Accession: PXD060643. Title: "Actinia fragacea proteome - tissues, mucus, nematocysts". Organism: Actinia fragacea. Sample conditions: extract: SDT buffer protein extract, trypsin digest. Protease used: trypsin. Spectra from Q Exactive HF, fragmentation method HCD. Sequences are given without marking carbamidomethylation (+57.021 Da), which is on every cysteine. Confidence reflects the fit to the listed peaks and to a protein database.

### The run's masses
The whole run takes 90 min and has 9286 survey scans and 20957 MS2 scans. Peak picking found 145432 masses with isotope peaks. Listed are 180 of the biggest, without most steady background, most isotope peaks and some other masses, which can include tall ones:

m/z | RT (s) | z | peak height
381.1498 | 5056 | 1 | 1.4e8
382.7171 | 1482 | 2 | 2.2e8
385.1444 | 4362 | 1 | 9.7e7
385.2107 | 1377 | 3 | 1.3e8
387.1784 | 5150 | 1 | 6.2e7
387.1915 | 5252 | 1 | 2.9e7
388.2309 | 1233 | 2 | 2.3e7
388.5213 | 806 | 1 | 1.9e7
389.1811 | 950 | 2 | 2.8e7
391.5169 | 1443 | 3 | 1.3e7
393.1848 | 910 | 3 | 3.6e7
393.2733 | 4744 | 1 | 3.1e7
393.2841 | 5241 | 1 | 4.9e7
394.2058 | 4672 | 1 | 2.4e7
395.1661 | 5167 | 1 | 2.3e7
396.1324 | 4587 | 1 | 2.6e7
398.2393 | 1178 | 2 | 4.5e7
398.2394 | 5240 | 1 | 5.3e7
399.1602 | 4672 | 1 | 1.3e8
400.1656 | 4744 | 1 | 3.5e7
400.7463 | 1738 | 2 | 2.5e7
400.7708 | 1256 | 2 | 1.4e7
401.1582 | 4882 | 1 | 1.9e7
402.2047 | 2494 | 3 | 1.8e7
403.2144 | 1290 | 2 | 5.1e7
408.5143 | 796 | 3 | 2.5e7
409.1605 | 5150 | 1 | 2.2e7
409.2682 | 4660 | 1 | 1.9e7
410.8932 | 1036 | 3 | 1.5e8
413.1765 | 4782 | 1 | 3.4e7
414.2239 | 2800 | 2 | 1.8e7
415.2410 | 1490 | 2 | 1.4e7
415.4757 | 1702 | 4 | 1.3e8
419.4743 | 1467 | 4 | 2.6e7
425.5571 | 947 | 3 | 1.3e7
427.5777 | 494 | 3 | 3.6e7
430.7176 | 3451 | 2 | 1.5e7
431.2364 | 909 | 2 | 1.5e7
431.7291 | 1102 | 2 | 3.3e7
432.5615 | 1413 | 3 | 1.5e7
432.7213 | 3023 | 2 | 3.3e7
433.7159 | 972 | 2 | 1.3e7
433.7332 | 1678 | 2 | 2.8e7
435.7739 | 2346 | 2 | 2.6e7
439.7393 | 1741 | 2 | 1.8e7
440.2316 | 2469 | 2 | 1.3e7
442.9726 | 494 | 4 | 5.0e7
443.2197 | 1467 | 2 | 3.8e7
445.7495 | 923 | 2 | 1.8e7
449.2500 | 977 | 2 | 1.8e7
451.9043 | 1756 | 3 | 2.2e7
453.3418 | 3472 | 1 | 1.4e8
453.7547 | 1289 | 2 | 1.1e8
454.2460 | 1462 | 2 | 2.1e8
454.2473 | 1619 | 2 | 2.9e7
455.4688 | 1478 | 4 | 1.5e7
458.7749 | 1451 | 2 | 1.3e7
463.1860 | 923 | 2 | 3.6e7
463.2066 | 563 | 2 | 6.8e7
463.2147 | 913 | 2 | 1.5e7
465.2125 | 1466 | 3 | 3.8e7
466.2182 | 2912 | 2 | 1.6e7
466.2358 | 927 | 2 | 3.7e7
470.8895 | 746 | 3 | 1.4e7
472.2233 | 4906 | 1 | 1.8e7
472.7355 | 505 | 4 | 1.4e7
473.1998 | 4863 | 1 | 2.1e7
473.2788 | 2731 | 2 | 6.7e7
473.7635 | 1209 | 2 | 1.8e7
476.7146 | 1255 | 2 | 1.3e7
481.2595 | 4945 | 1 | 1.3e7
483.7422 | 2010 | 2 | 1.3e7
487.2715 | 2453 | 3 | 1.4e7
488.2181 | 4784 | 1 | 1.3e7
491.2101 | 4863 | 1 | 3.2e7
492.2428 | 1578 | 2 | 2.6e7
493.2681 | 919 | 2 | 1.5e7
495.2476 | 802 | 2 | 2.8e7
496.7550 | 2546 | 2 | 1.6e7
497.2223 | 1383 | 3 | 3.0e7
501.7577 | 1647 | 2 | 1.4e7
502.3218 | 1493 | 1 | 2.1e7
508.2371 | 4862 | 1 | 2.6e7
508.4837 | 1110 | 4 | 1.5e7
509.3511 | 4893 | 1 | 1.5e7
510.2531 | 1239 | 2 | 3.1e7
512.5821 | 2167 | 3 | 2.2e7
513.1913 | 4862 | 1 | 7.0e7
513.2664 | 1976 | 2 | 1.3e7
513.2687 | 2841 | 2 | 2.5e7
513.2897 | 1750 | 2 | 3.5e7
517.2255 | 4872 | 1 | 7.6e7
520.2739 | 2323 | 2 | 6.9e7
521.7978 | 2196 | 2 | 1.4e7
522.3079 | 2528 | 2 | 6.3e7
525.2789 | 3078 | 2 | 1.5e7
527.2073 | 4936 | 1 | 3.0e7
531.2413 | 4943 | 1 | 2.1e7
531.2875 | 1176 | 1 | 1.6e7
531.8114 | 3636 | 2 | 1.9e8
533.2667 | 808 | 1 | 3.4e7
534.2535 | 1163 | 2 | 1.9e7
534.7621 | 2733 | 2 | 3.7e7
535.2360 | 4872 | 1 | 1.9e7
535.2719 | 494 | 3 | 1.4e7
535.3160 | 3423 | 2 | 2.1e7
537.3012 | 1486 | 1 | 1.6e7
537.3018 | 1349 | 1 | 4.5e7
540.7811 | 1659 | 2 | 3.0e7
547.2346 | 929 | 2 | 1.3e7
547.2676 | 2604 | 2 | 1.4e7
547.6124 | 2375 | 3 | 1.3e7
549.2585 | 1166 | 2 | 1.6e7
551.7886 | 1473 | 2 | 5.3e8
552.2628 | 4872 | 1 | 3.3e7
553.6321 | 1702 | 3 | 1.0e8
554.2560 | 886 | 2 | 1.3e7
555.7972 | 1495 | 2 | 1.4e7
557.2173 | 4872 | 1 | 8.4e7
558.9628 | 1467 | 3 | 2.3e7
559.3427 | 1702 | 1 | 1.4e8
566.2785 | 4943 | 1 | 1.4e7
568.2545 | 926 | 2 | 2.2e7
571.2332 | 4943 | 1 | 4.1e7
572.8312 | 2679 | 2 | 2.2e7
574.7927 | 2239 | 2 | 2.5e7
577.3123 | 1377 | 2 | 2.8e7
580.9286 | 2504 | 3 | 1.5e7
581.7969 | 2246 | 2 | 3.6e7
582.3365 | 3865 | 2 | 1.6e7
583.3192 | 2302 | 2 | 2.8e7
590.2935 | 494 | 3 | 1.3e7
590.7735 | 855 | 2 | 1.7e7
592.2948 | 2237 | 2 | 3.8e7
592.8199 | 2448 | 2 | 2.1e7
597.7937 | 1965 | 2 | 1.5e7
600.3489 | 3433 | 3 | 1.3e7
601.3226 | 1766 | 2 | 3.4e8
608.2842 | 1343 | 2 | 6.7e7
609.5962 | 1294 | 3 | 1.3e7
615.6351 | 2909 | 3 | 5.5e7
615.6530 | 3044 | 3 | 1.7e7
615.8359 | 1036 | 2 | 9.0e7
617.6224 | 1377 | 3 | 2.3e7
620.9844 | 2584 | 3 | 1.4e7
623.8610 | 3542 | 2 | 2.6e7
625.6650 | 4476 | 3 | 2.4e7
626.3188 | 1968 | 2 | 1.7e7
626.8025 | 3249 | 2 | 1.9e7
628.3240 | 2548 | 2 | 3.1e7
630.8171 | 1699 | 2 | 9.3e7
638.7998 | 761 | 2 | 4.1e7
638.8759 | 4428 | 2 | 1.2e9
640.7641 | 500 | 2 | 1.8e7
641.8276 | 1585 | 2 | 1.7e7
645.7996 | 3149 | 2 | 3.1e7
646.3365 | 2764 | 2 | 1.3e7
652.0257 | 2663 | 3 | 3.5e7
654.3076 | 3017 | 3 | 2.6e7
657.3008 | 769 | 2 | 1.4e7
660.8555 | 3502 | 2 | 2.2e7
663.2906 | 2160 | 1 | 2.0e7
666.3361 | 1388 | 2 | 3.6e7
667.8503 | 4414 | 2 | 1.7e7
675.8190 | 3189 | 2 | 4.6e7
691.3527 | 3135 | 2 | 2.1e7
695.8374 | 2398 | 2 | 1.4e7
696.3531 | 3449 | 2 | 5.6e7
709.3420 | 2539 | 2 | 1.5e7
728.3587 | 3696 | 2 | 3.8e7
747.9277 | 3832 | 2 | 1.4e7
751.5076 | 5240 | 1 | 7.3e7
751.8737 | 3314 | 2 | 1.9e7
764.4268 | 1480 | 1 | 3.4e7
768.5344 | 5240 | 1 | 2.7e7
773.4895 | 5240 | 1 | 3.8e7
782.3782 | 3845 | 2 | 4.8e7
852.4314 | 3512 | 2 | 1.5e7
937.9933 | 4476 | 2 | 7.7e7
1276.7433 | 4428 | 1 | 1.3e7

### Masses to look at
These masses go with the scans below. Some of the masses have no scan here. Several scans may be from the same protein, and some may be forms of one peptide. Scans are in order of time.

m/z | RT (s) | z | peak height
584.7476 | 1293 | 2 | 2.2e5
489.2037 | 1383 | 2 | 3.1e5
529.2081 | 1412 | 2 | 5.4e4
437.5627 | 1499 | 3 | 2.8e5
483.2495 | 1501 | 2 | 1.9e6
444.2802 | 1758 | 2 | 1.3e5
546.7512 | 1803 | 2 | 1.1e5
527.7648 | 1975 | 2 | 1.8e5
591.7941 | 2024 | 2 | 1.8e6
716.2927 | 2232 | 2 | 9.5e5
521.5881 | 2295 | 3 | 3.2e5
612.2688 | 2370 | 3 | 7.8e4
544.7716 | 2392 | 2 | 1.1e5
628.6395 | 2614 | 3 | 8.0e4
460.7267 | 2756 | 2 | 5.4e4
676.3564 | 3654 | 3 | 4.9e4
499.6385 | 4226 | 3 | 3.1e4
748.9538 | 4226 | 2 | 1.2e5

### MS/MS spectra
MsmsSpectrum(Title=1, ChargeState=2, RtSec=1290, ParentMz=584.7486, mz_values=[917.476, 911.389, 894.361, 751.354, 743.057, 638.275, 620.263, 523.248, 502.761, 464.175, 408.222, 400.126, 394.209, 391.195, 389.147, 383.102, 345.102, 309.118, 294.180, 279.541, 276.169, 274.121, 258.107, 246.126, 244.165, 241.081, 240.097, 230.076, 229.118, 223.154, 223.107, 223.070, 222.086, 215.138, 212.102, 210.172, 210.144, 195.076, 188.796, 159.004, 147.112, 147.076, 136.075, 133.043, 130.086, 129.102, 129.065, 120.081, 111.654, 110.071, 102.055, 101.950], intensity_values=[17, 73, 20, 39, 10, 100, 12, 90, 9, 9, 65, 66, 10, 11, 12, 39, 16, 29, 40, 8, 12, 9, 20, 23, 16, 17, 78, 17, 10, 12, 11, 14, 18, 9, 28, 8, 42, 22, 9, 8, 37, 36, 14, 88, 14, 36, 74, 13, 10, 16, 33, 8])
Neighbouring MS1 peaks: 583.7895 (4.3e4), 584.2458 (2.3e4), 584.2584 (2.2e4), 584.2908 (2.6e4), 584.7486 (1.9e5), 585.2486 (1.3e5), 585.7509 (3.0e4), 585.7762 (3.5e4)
Candidate: EQCLDN[Deamidated]NFK
Match probability: 95%
Other contenders: nothing close
Protein: Integumentary mucin C.1-like (LOC116298803, A0A6P8IC48, Actinia tenebrosa)
Interpreted peaks:
638.275	y5
523.248	y4
133.043	Imm-C(cam)
240.097	b2-H2O
911.389	y7
400.126	b3-H2O
408.222	y3
294.180	y2
751.354	y6
147.112	y1
129.102	y1-H2O
102.055	a1
246.126	CL-CO internal
894.361	y7-NH3
258.107	b2
241.081	b2-NH3
230.076	N[Deamidated]N internal
345.102	DN[Deamidated]N internal
130.086	y1-NH3
120.081	Imm-F
389.147	CLD internal
276.169	y2-H2O
620.263	y5-H2O
391.195	y3-NH3
229.118	LD internal
274.121	CL internal

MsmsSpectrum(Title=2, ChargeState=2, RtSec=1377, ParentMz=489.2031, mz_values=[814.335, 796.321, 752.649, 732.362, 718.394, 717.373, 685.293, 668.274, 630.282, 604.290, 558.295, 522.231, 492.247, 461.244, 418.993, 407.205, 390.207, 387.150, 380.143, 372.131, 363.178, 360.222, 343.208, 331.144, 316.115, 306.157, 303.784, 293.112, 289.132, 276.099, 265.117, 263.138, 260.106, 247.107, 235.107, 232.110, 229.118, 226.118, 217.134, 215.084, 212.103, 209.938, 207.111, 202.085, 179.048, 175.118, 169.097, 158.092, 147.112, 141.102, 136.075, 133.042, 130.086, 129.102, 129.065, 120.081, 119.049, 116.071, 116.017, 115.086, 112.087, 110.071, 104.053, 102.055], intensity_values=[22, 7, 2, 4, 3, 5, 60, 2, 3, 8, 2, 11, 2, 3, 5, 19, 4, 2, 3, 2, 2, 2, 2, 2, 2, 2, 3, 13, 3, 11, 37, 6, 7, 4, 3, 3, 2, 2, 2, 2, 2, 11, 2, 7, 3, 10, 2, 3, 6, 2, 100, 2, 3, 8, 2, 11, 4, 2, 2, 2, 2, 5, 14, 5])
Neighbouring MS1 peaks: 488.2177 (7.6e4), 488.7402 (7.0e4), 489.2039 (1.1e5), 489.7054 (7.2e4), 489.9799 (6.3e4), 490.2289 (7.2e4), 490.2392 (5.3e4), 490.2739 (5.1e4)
Candidate: YEYDTMR
Match probability: 99%
Other contenders: nothing close
Protein: Serine hydroxymethyltransferase (LOC116295461, A0A6P8HUZ8, Actinia tenebrosa)
Interpreted peaks:
136.075	Imm-Y
685.293	y5
265.117	a2
814.335	y6
407.205	y3
104.053	Imm-M
293.112	b2
522.231	y4
175.118	y1
796.321	y6-H2O
102.055	Imm-E
380.143	YDT internal
289.132	y2-NH3
158.092	y1-NH3
306.157	y2
112.087	Imm-R-NH3

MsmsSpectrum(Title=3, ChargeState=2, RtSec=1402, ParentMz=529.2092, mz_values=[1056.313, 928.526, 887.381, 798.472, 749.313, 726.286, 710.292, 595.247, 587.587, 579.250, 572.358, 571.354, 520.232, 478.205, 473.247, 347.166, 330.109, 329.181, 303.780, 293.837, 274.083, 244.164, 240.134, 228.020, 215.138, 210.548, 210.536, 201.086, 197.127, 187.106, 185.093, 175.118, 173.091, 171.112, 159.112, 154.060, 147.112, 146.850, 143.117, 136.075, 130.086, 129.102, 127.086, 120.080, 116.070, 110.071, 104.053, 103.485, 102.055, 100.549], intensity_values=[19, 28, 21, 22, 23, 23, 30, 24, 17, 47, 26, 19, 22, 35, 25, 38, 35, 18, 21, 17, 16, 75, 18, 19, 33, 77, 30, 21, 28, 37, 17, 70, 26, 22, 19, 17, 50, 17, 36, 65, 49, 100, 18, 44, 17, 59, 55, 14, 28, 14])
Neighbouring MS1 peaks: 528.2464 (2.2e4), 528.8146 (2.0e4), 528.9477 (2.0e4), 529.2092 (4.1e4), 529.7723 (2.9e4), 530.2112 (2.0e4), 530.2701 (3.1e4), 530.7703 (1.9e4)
Candidate: EAM[Oxidation]MTMGDR
Match probability: 85%
Other contenders: EAMM[Oxidation]TMGDR 10%
Same sequence; the site is what is uncertain.
Protein: Myosin regulatory light chain 12B-like (LOC116293213, A0A6P8HJB2, Actinia tenebrosa)
Interpreted peaks, taking the likeliest candidate:
175.118	y1
104.053	Imm-M
579.250	y5
347.166	y3
330.109	b3-H2O
478.205	y4
710.292	y6
102.055	a1
173.091	a2
201.086	b2

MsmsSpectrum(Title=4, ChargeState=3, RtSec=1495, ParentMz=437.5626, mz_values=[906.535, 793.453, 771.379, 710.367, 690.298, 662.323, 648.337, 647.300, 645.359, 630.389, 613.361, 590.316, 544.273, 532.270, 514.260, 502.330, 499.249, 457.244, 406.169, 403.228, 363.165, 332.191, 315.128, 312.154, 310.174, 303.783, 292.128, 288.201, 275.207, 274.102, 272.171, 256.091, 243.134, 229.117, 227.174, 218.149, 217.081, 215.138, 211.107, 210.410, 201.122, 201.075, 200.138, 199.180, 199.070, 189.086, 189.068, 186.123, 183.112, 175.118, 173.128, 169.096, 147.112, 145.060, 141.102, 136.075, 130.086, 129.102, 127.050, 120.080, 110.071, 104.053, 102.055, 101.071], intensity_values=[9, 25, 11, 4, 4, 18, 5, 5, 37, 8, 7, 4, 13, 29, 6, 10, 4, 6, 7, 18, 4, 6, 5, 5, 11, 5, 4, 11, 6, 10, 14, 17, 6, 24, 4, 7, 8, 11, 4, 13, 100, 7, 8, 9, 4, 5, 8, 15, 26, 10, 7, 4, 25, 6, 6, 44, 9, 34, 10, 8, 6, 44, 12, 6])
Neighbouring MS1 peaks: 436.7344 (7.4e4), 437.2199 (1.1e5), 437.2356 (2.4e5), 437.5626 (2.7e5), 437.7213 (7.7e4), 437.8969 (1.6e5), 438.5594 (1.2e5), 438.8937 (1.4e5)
Candidate: MGSEIYQNLKK
Match probability: 99%
Other contenders: nothing close
Protein: Enolase (LOC116297526, A0A6P8I1G4, Actinia tenebrosa)
Interpreted peaks:
104.053	Imm-M
136.075	Imm-Y
129.102	y1-H2O
147.112	y1
793.453	y6
256.091	GSE-H2O internal
102.055	Imm-E
502.330	y4
274.102	GSE internal
130.086	y1-NH3
906.535	y7
630.389	y5
189.068	b2
406.169	YQN internal
613.361	y5-NH3
275.207	y2
101.071	Imm-Q
590.316	y10(2+)

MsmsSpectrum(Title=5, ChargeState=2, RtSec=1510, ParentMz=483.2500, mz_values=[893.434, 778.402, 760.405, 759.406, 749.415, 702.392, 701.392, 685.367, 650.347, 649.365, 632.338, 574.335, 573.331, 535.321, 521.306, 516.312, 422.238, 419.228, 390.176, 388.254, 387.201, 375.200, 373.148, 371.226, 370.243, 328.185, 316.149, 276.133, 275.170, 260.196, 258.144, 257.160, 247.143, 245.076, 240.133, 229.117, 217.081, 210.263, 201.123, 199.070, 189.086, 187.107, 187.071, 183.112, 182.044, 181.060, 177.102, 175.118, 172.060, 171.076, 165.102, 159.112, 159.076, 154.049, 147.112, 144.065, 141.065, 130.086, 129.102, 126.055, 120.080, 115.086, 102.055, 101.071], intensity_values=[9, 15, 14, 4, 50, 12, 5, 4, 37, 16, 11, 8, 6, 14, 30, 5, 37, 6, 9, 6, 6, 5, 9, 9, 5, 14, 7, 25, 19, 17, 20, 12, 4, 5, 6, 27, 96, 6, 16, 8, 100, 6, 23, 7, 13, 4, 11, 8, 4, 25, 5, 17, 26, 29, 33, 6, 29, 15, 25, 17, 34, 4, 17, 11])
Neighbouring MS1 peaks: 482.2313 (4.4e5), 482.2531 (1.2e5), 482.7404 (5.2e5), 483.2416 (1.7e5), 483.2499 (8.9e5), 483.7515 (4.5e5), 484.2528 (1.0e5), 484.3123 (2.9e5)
Candidate: no peptide assigned

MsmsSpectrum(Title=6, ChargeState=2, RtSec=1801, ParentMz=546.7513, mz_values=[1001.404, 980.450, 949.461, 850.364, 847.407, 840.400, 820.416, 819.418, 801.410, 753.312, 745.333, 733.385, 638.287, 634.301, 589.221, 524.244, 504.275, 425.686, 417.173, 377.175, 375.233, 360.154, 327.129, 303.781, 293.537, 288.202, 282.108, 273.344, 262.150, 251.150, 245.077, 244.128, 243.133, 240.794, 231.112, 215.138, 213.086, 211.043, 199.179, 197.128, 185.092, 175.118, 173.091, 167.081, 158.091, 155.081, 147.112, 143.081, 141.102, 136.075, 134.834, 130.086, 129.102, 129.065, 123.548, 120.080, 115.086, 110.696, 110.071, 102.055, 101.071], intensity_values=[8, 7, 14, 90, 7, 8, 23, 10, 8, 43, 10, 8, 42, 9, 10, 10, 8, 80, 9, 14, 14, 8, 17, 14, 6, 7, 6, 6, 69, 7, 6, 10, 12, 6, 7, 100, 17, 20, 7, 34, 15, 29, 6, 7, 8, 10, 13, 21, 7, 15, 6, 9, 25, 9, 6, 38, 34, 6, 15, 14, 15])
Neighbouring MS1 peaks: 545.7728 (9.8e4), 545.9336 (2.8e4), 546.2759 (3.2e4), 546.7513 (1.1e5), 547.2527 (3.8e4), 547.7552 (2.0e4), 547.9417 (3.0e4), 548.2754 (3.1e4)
Candidate: EIPDNFDSR
Match probability: 99%
Other contenders: nothing close
Protein: Cathepsin B-like (LOC116293307, A0A6P8HVF3, Actinia tenebrosa)
Interpreted peaks:
215.138	a2
850.364	y7
425.686	y7(2+)
262.150	y2
753.312	y6
638.287	y5
120.080	Imm-F
175.118	y1
327.129	PDN internal
213.086	PD internal
185.092	PD-CO internal
102.055	a1
377.175	y3
243.133	b2
524.244	y4
589.221	PDNFD internal
417.173	y7-NH3(2+)
158.091	y1-NH3
360.154	y3-NH3

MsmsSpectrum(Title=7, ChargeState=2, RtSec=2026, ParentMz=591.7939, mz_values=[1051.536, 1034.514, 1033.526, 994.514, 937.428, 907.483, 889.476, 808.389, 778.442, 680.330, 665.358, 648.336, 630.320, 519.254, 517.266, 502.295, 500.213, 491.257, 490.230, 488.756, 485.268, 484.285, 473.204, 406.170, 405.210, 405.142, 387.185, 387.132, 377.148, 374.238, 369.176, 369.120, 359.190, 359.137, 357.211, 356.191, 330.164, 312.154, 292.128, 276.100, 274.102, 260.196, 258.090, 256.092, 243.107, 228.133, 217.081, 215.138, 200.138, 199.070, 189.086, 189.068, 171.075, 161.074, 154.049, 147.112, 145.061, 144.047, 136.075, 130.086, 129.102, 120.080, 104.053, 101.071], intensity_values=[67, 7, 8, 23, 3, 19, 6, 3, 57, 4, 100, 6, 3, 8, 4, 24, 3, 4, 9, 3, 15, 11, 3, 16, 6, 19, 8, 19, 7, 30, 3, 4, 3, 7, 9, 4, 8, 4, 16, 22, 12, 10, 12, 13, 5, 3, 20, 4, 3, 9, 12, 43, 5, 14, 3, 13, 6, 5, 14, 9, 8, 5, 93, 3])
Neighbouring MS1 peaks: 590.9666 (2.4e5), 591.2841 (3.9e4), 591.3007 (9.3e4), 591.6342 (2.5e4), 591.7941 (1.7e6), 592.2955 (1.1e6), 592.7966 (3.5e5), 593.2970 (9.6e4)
Against scan 4, the neutral mass is about 128.09 Da lighter. The peaks in common include scan 4's b2 and y1. Shifted by that mass: scan 4's y4 to 374.238 (y3 here), y5 to 502.295 (y4 here), y6 to 665.358 (y5 here), y7 to 778.442 (y6 here).
Candidate: MGSEIYQNLK
Match probability: 99%
Other contenders: nothing close
Protein: Enolase (LOC116297526, A0A6P8I1G4, Actinia tenebrosa)
Interpreted peaks:
665.358	y5
104.053	Imm-M
1051.536	y9
778.442	y6
189.068	b2
374.238	y3
502.295	y4
994.514	y8
276.100	b3
217.081	SE internal
907.483	y7
387.132	b4-H2O
405.142	b4
292.128	YQ internal
406.170	YQN internal
485.268	y4-NH3
161.074	a2
136.075	Imm-Y
147.112	y1
256.092	GSE-H2O internal
274.102	GSE internal
189.086	SE-CO internal
258.090	b3-H2O
484.285	y4-H2O
260.196	y2
199.070	SE-H2O internal
130.086	y1-NH3
357.211	y3-NH3
1033.526	y9-H2O
519.254	IYQN internal
387.185	GSEI internal
129.102	y1-H2O
330.164	SEI internal
377.148	a4
1034.514	y9-NH3
648.336	y5-NH3
889.476	y7-H2O
405.210	IYQ internal
145.061	GS internal
243.107	QN internal
312.154	SEI-H2O internal
517.266	y9-H2O(2+)
356.191	QNL internal
488.756	y8-H2O(2+)
101.071	Imm-Q
228.133	NL internal
500.213	b5-H2O
200.138	NL-CO internal

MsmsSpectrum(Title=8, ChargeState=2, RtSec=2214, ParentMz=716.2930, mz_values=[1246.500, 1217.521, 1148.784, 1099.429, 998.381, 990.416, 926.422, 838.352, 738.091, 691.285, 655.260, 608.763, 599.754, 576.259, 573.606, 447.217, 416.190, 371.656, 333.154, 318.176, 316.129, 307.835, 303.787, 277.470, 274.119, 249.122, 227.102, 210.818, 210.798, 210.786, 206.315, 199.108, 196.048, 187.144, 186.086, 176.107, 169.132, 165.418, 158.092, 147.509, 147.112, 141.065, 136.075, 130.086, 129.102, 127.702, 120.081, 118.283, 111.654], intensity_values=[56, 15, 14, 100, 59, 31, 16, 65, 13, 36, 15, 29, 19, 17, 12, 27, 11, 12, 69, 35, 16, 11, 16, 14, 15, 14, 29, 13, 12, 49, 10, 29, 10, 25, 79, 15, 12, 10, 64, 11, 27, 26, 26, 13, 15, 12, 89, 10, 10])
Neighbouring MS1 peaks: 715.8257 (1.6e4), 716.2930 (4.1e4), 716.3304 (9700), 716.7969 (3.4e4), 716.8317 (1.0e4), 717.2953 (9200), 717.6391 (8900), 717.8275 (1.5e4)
Candidate: NAFTCFDEEGGGK
Match probability: 99%
Other contenders: nothing close
Protein: Myosin regulatory light chain 12B-like (LOC116293213, A0A6P8HJB2, Actinia tenebrosa)
Interpreted peaks:
1099.429	y10
120.081	Imm-F
186.086	b2
333.154	b3
838.352	y8
158.092	a2
998.381	y9
1246.500	y11
691.285	y7
318.176	y4
147.112	y1
447.217	y5
576.259	y6
316.129	b3-NH3
129.102	y1-H2O
249.122	FT internal
130.086	y1-NH3
416.190	b4-H2O

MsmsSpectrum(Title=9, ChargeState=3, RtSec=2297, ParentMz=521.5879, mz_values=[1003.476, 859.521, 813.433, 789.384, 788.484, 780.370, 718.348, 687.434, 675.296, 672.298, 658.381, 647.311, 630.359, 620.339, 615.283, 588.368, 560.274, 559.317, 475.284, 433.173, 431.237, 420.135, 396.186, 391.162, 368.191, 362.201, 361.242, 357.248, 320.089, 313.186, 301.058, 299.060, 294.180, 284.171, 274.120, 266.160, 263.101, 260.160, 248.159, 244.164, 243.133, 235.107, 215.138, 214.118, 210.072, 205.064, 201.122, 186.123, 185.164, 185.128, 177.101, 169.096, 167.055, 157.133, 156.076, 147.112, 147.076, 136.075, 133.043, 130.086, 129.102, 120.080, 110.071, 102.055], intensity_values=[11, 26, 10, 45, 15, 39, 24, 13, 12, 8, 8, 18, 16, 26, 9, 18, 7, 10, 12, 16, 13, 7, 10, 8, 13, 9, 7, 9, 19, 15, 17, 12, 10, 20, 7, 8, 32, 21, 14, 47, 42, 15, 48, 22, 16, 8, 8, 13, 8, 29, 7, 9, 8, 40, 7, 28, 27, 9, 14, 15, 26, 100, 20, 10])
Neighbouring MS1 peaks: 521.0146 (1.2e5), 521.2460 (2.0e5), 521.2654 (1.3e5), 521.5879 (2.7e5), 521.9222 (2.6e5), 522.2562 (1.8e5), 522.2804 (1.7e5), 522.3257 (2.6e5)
Candidate: IEIGM[Oxidation]DVAASEFHK
Match probability: 99%
Other contenders: nothing close
Protein: Enolase (LOC116297526, A0A6P8I1G4, Actinia tenebrosa)
Interpreted peaks:
120.080	Imm-F
215.138	a2
789.384	y7
243.133	b2
147.112	y1
129.102	y1-H2O
718.348	y6
110.071	Imm-H
284.171	y2
320.089	GM[Oxidation]D internal
647.311	y5
433.173	IGM[Oxidation]D internal
130.086	y1-NH3
431.237	y3
675.296	b6
1003.476	b10
102.055	Imm-E
266.160	y2-H2O
560.274	b5

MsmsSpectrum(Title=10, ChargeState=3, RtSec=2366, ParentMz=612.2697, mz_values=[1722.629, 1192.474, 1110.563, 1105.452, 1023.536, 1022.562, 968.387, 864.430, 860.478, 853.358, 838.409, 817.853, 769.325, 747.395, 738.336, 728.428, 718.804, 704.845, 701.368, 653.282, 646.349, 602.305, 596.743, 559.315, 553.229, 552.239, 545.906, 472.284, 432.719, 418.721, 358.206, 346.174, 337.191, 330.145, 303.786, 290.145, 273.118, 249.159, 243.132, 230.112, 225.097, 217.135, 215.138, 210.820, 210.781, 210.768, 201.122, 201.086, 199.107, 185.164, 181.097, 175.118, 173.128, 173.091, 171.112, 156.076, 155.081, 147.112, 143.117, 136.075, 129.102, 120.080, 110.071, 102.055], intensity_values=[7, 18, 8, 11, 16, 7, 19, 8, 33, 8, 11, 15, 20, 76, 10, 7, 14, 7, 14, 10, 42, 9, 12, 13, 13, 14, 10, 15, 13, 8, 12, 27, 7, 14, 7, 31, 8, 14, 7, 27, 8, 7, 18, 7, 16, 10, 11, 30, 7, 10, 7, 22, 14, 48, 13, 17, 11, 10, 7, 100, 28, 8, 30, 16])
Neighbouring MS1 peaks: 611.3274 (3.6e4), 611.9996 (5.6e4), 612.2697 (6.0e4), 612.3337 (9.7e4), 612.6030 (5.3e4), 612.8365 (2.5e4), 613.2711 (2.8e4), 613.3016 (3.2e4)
Candidate: AQ[Deamidated]PTMISHDDSVFDDR
Match probability: 85%
Other contenders: nothing close
Protein: Myosin-9-like (LOC116295300, A0A6P8I228, Actinia tenebrosa)
Interpreted peaks:
173.091	a2
290.145	y2
201.086	b2
110.071	Imm-H
175.118	y1
769.325	y13(2+)
968.387	y8
1192.474	y10
817.853	y14(2+)
330.145	PTM internal
718.804	y12(2+)
552.239	y4
553.229	y9(2+)
596.743	y10(2+)
1105.452	y9
738.336	y6
653.282	y11(2+)
120.080	Imm-F
273.118	y2-NH3
853.358	y7

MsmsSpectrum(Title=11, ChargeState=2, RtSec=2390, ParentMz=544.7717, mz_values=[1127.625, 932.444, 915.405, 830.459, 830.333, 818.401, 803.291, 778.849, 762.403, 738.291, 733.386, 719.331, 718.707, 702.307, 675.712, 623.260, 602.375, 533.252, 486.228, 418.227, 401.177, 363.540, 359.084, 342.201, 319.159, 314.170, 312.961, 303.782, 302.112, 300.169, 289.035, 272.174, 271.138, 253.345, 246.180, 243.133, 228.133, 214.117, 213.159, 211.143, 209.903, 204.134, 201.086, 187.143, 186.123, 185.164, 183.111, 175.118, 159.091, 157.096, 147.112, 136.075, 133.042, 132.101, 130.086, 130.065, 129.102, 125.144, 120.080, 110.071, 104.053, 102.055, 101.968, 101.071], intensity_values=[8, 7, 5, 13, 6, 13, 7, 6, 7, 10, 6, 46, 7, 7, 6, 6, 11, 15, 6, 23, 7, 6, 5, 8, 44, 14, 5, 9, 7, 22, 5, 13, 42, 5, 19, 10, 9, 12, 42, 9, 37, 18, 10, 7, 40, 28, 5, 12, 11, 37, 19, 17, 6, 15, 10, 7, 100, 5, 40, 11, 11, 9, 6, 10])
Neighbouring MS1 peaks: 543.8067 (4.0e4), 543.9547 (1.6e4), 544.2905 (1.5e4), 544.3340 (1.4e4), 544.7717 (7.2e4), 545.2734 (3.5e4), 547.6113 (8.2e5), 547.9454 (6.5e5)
Candidate: GVNVWDVN[Deamidated]GK
Match probability: 99%
Other contenders: nothing close
Protein: Ornithine aminotransferase (LOC116303457, A0A6P8IRH7, Actinia tenebrosa)
Interpreted peaks:
129.102	a2
719.331	y6
319.159	y3
271.138	b3
186.123	y2-H2O
157.096	b2
418.227	y4
147.112	y1
204.134	y2
533.252	y5
818.401	y7
214.117	VN internal
159.091	Imm-W
130.086	y1-NH3
401.177	VWD internal
302.112	WD internal
932.444	y8
702.307	y6-NH3

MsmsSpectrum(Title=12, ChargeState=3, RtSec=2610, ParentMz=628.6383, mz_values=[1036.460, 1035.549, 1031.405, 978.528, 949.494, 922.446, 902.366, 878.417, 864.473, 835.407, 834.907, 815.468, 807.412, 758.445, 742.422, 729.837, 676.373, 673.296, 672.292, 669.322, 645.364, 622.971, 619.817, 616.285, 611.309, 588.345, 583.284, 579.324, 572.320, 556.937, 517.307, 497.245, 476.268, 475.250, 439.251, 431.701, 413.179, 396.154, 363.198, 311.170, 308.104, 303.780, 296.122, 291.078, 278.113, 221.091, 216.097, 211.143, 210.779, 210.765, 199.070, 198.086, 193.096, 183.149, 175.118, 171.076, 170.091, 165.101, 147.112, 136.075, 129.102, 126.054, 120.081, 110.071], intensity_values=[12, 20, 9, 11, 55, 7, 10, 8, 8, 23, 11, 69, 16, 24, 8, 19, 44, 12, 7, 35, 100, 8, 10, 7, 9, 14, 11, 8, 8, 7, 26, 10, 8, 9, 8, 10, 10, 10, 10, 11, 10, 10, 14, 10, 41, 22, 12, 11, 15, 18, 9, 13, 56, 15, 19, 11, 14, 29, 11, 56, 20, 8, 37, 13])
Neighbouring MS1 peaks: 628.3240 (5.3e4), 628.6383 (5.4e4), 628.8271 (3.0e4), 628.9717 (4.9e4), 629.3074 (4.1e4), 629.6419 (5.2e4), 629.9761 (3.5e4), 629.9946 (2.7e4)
Candidate: QSPLIDGHNDMPYQIR
Match probability: 99%
Other contenders: nothing close
Protein: Dipeptidase (LOC116300606, A0A6P8IF70, Actinia tenebrosa)
Interpreted peaks:
136.075	Imm-Y
676.373	y5
729.837	y12(2+)
175.118	y1
807.412	y6
296.122	b3-NH3
110.071	Imm-H
198.086	b2-H2O
216.097	b2
673.296	y11(2+)
834.907	y14(2+)
199.070	b2-NH3
579.324	y4
439.251	PLID internal
622.971	p-NH3(3+)
878.417	y15(2+)
922.446	y7
556.937	y14(3+)
Likely interfering peptide: GYGYGLGAGALTR, charge 2, m/z 628.32; its peaks: b2 221.091, b3 278.113, y5 517.307, y6 588.345, y7 645.364, y8 758.445, y9 815.468, y10 978.528, y11 1035.549

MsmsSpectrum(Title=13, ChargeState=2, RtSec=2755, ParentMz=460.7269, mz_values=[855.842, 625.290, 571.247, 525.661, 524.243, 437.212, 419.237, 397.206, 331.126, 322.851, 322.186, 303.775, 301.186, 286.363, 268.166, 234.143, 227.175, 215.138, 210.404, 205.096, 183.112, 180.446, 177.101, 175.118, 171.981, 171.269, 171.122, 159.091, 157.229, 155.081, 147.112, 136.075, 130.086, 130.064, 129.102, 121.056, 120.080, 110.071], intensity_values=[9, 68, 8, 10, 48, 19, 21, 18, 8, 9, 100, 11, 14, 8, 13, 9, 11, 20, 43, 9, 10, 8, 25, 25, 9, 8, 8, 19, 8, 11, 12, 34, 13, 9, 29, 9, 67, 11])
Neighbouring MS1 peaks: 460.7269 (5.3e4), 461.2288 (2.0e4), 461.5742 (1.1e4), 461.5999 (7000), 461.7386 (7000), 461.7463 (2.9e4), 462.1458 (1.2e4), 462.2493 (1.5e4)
Candidate: [Gln->pyro-Glu]-QALTSDFR
Match probability: 99%
Other contenders: nothing close
Protein: Serine hydroxymethyltransferase (LOC116295461, A0A6P8HUZ8, Actinia tenebrosa)
Interpreted peaks:
322.186	y2
625.290	y5
120.080	Imm-F
524.243	y4
175.118	y1
215.138	LT internal
437.212	y3
397.206	b4
268.166	a3
155.081	a2

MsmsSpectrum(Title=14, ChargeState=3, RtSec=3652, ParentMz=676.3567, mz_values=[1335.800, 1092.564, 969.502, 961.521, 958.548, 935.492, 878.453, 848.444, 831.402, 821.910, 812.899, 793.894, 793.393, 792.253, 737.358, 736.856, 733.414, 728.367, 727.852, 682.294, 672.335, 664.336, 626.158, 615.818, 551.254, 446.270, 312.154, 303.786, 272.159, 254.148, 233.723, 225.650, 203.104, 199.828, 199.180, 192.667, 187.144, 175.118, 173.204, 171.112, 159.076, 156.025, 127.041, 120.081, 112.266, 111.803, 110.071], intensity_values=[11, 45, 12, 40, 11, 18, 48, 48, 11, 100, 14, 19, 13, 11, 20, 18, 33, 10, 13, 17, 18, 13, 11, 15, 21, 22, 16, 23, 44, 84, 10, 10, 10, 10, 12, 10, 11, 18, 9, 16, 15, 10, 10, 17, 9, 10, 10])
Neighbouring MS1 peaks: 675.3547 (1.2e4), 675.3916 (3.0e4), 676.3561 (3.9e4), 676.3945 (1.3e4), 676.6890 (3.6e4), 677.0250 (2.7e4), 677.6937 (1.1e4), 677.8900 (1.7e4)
Candidate: ASLIGLEGGHMIDSSLGTLR
Match probability: 99%
Other contenders: nothing close
Protein: Dipeptidase (LOC116300606, A0A6P8IF70, Actinia tenebrosa)
Interpreted peaks:
821.910	y16(2+)
254.148	b3-H2O
878.453	y17(2+)
848.444	y8
1092.564	y10
272.159	b3
961.521	y9
733.414	y7
446.270	y4
737.358	y14(2+) M+1
793.894	y15(2+) M+1
736.856	y14(2+)
672.335	y13(2+)
935.492	b10
175.118	y1
171.112	IG internal
159.076	b2
812.899	y16-H2O(2+)
727.852	y14-H2O(2+)
793.393	y15(2+)
969.502	y19-H2O(2+)
110.071	Imm-H

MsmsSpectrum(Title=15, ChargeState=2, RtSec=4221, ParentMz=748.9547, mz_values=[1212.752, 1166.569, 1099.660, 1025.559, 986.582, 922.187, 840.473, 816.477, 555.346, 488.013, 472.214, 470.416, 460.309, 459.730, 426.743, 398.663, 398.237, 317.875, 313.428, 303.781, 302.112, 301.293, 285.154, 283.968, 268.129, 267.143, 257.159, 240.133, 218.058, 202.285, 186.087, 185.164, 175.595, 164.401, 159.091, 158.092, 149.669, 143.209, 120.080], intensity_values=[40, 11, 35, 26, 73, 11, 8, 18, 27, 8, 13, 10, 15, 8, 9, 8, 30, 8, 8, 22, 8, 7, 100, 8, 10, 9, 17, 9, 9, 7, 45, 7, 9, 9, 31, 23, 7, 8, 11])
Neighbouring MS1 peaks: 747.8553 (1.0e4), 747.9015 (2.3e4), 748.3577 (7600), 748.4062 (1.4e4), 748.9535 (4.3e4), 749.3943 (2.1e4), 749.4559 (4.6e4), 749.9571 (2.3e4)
Candidate: NAVLLGLEQVSIIK
Match probability: 90%
Other contenders: nothing close
Protein: Dipeptidase (LOC116300606, A0A6P8IF70, Actinia tenebrosa)
Interpreted peaks:
285.154	b3
986.582	y9
186.087	b2
1212.752	y11
1099.660	y10
398.237	b4
158.092	a2
816.477	y7
257.159	a3
460.309	y4
268.129	b3-NH3
267.143	b3-H2O

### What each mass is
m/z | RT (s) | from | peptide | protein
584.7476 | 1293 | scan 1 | EQCLDN[Deamidated]NFK | Integumentary mucin C.1-like (A0A6P8IC48)
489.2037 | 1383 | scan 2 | YEYDTMR | Serine hydroxymethyltransferase (A0A6P8HUZ8)
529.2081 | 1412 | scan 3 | EAM[Oxidation]MTMGDR (site uncertain) | Myosin regulatory light chain 12B-like (A0A6P8HJB2)
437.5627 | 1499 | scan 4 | MGSEIYQNLKK | Enolase (A0A6P8I1G4)
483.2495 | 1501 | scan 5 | unassigned | -
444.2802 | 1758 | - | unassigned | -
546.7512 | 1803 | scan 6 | EIPDNFDSR | Cathepsin B-like (A0A6P8HVF3)
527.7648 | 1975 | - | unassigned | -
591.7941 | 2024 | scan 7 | MGSEIYQNLK | Enolase (A0A6P8I1G4)
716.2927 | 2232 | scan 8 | NAFTCFDEEGGGK | Myosin regulatory light chain 12B-like (A0A6P8HJB2)
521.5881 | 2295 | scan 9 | IEIGM[Oxidation]DVAASEFHK | Enolase (A0A6P8I1G4)
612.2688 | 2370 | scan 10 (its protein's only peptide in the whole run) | AQ[Deamidated]PTMISHDDSVFDDR | Myosin-9-like (A0A6P8I228) (rests on one peptide)
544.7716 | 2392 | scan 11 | GVNVWDVN[Deamidated]GK | Ornithine aminotransferase (A0A6P8IRH7)
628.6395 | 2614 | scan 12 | QSPLIDGHNDMPYQIR | Dipeptidase (A0A6P8IF70)
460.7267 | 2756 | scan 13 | [Gln->pyro-Glu]-QALTSDFR | Serine hydroxymethyltransferase (A0A6P8HUZ8)
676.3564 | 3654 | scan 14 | ASLIGLEGGHMIDSSLGTLR | Dipeptidase (A0A6P8IF70)
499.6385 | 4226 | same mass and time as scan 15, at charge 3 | NAVLLGLEQVSIIK | Dipeptidase (A0A6P8IF70)
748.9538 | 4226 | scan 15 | NAVLLGLEQVSIIK | Dipeptidase (A0A6P8IF70)

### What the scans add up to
- Scans 2 and 13: 2 peptides of Serine hydroxymethyltransferase (LOC116295461, A0A6P8HUZ8, Actinia tenebrosa). These scans cover residues 222-228 and 331-338 of its 495 residues.
- Scans 3 and 8: 2 peptides of Myosin regulatory light chain 12B-like (LOC116293213, A0A6P8HJB2, Actinia tenebrosa). These scans cover residues 209-221 and 229-237 of its 276 residues.
- Scans 4, 7 and 9: 3 peptides of Enolase (LOC116297526, A0A6P8I1G4, Actinia tenebrosa). These scans cover residues 230-240 and 286-299 of its 480 residues.
- Scans 12, 14 and 15: 3 peptides of Dipeptidase (LOC116300606, A0A6P8IF70, Actinia tenebrosa). These scans cover residues 39-54, 100-113 and 142-161 of its 410 residues.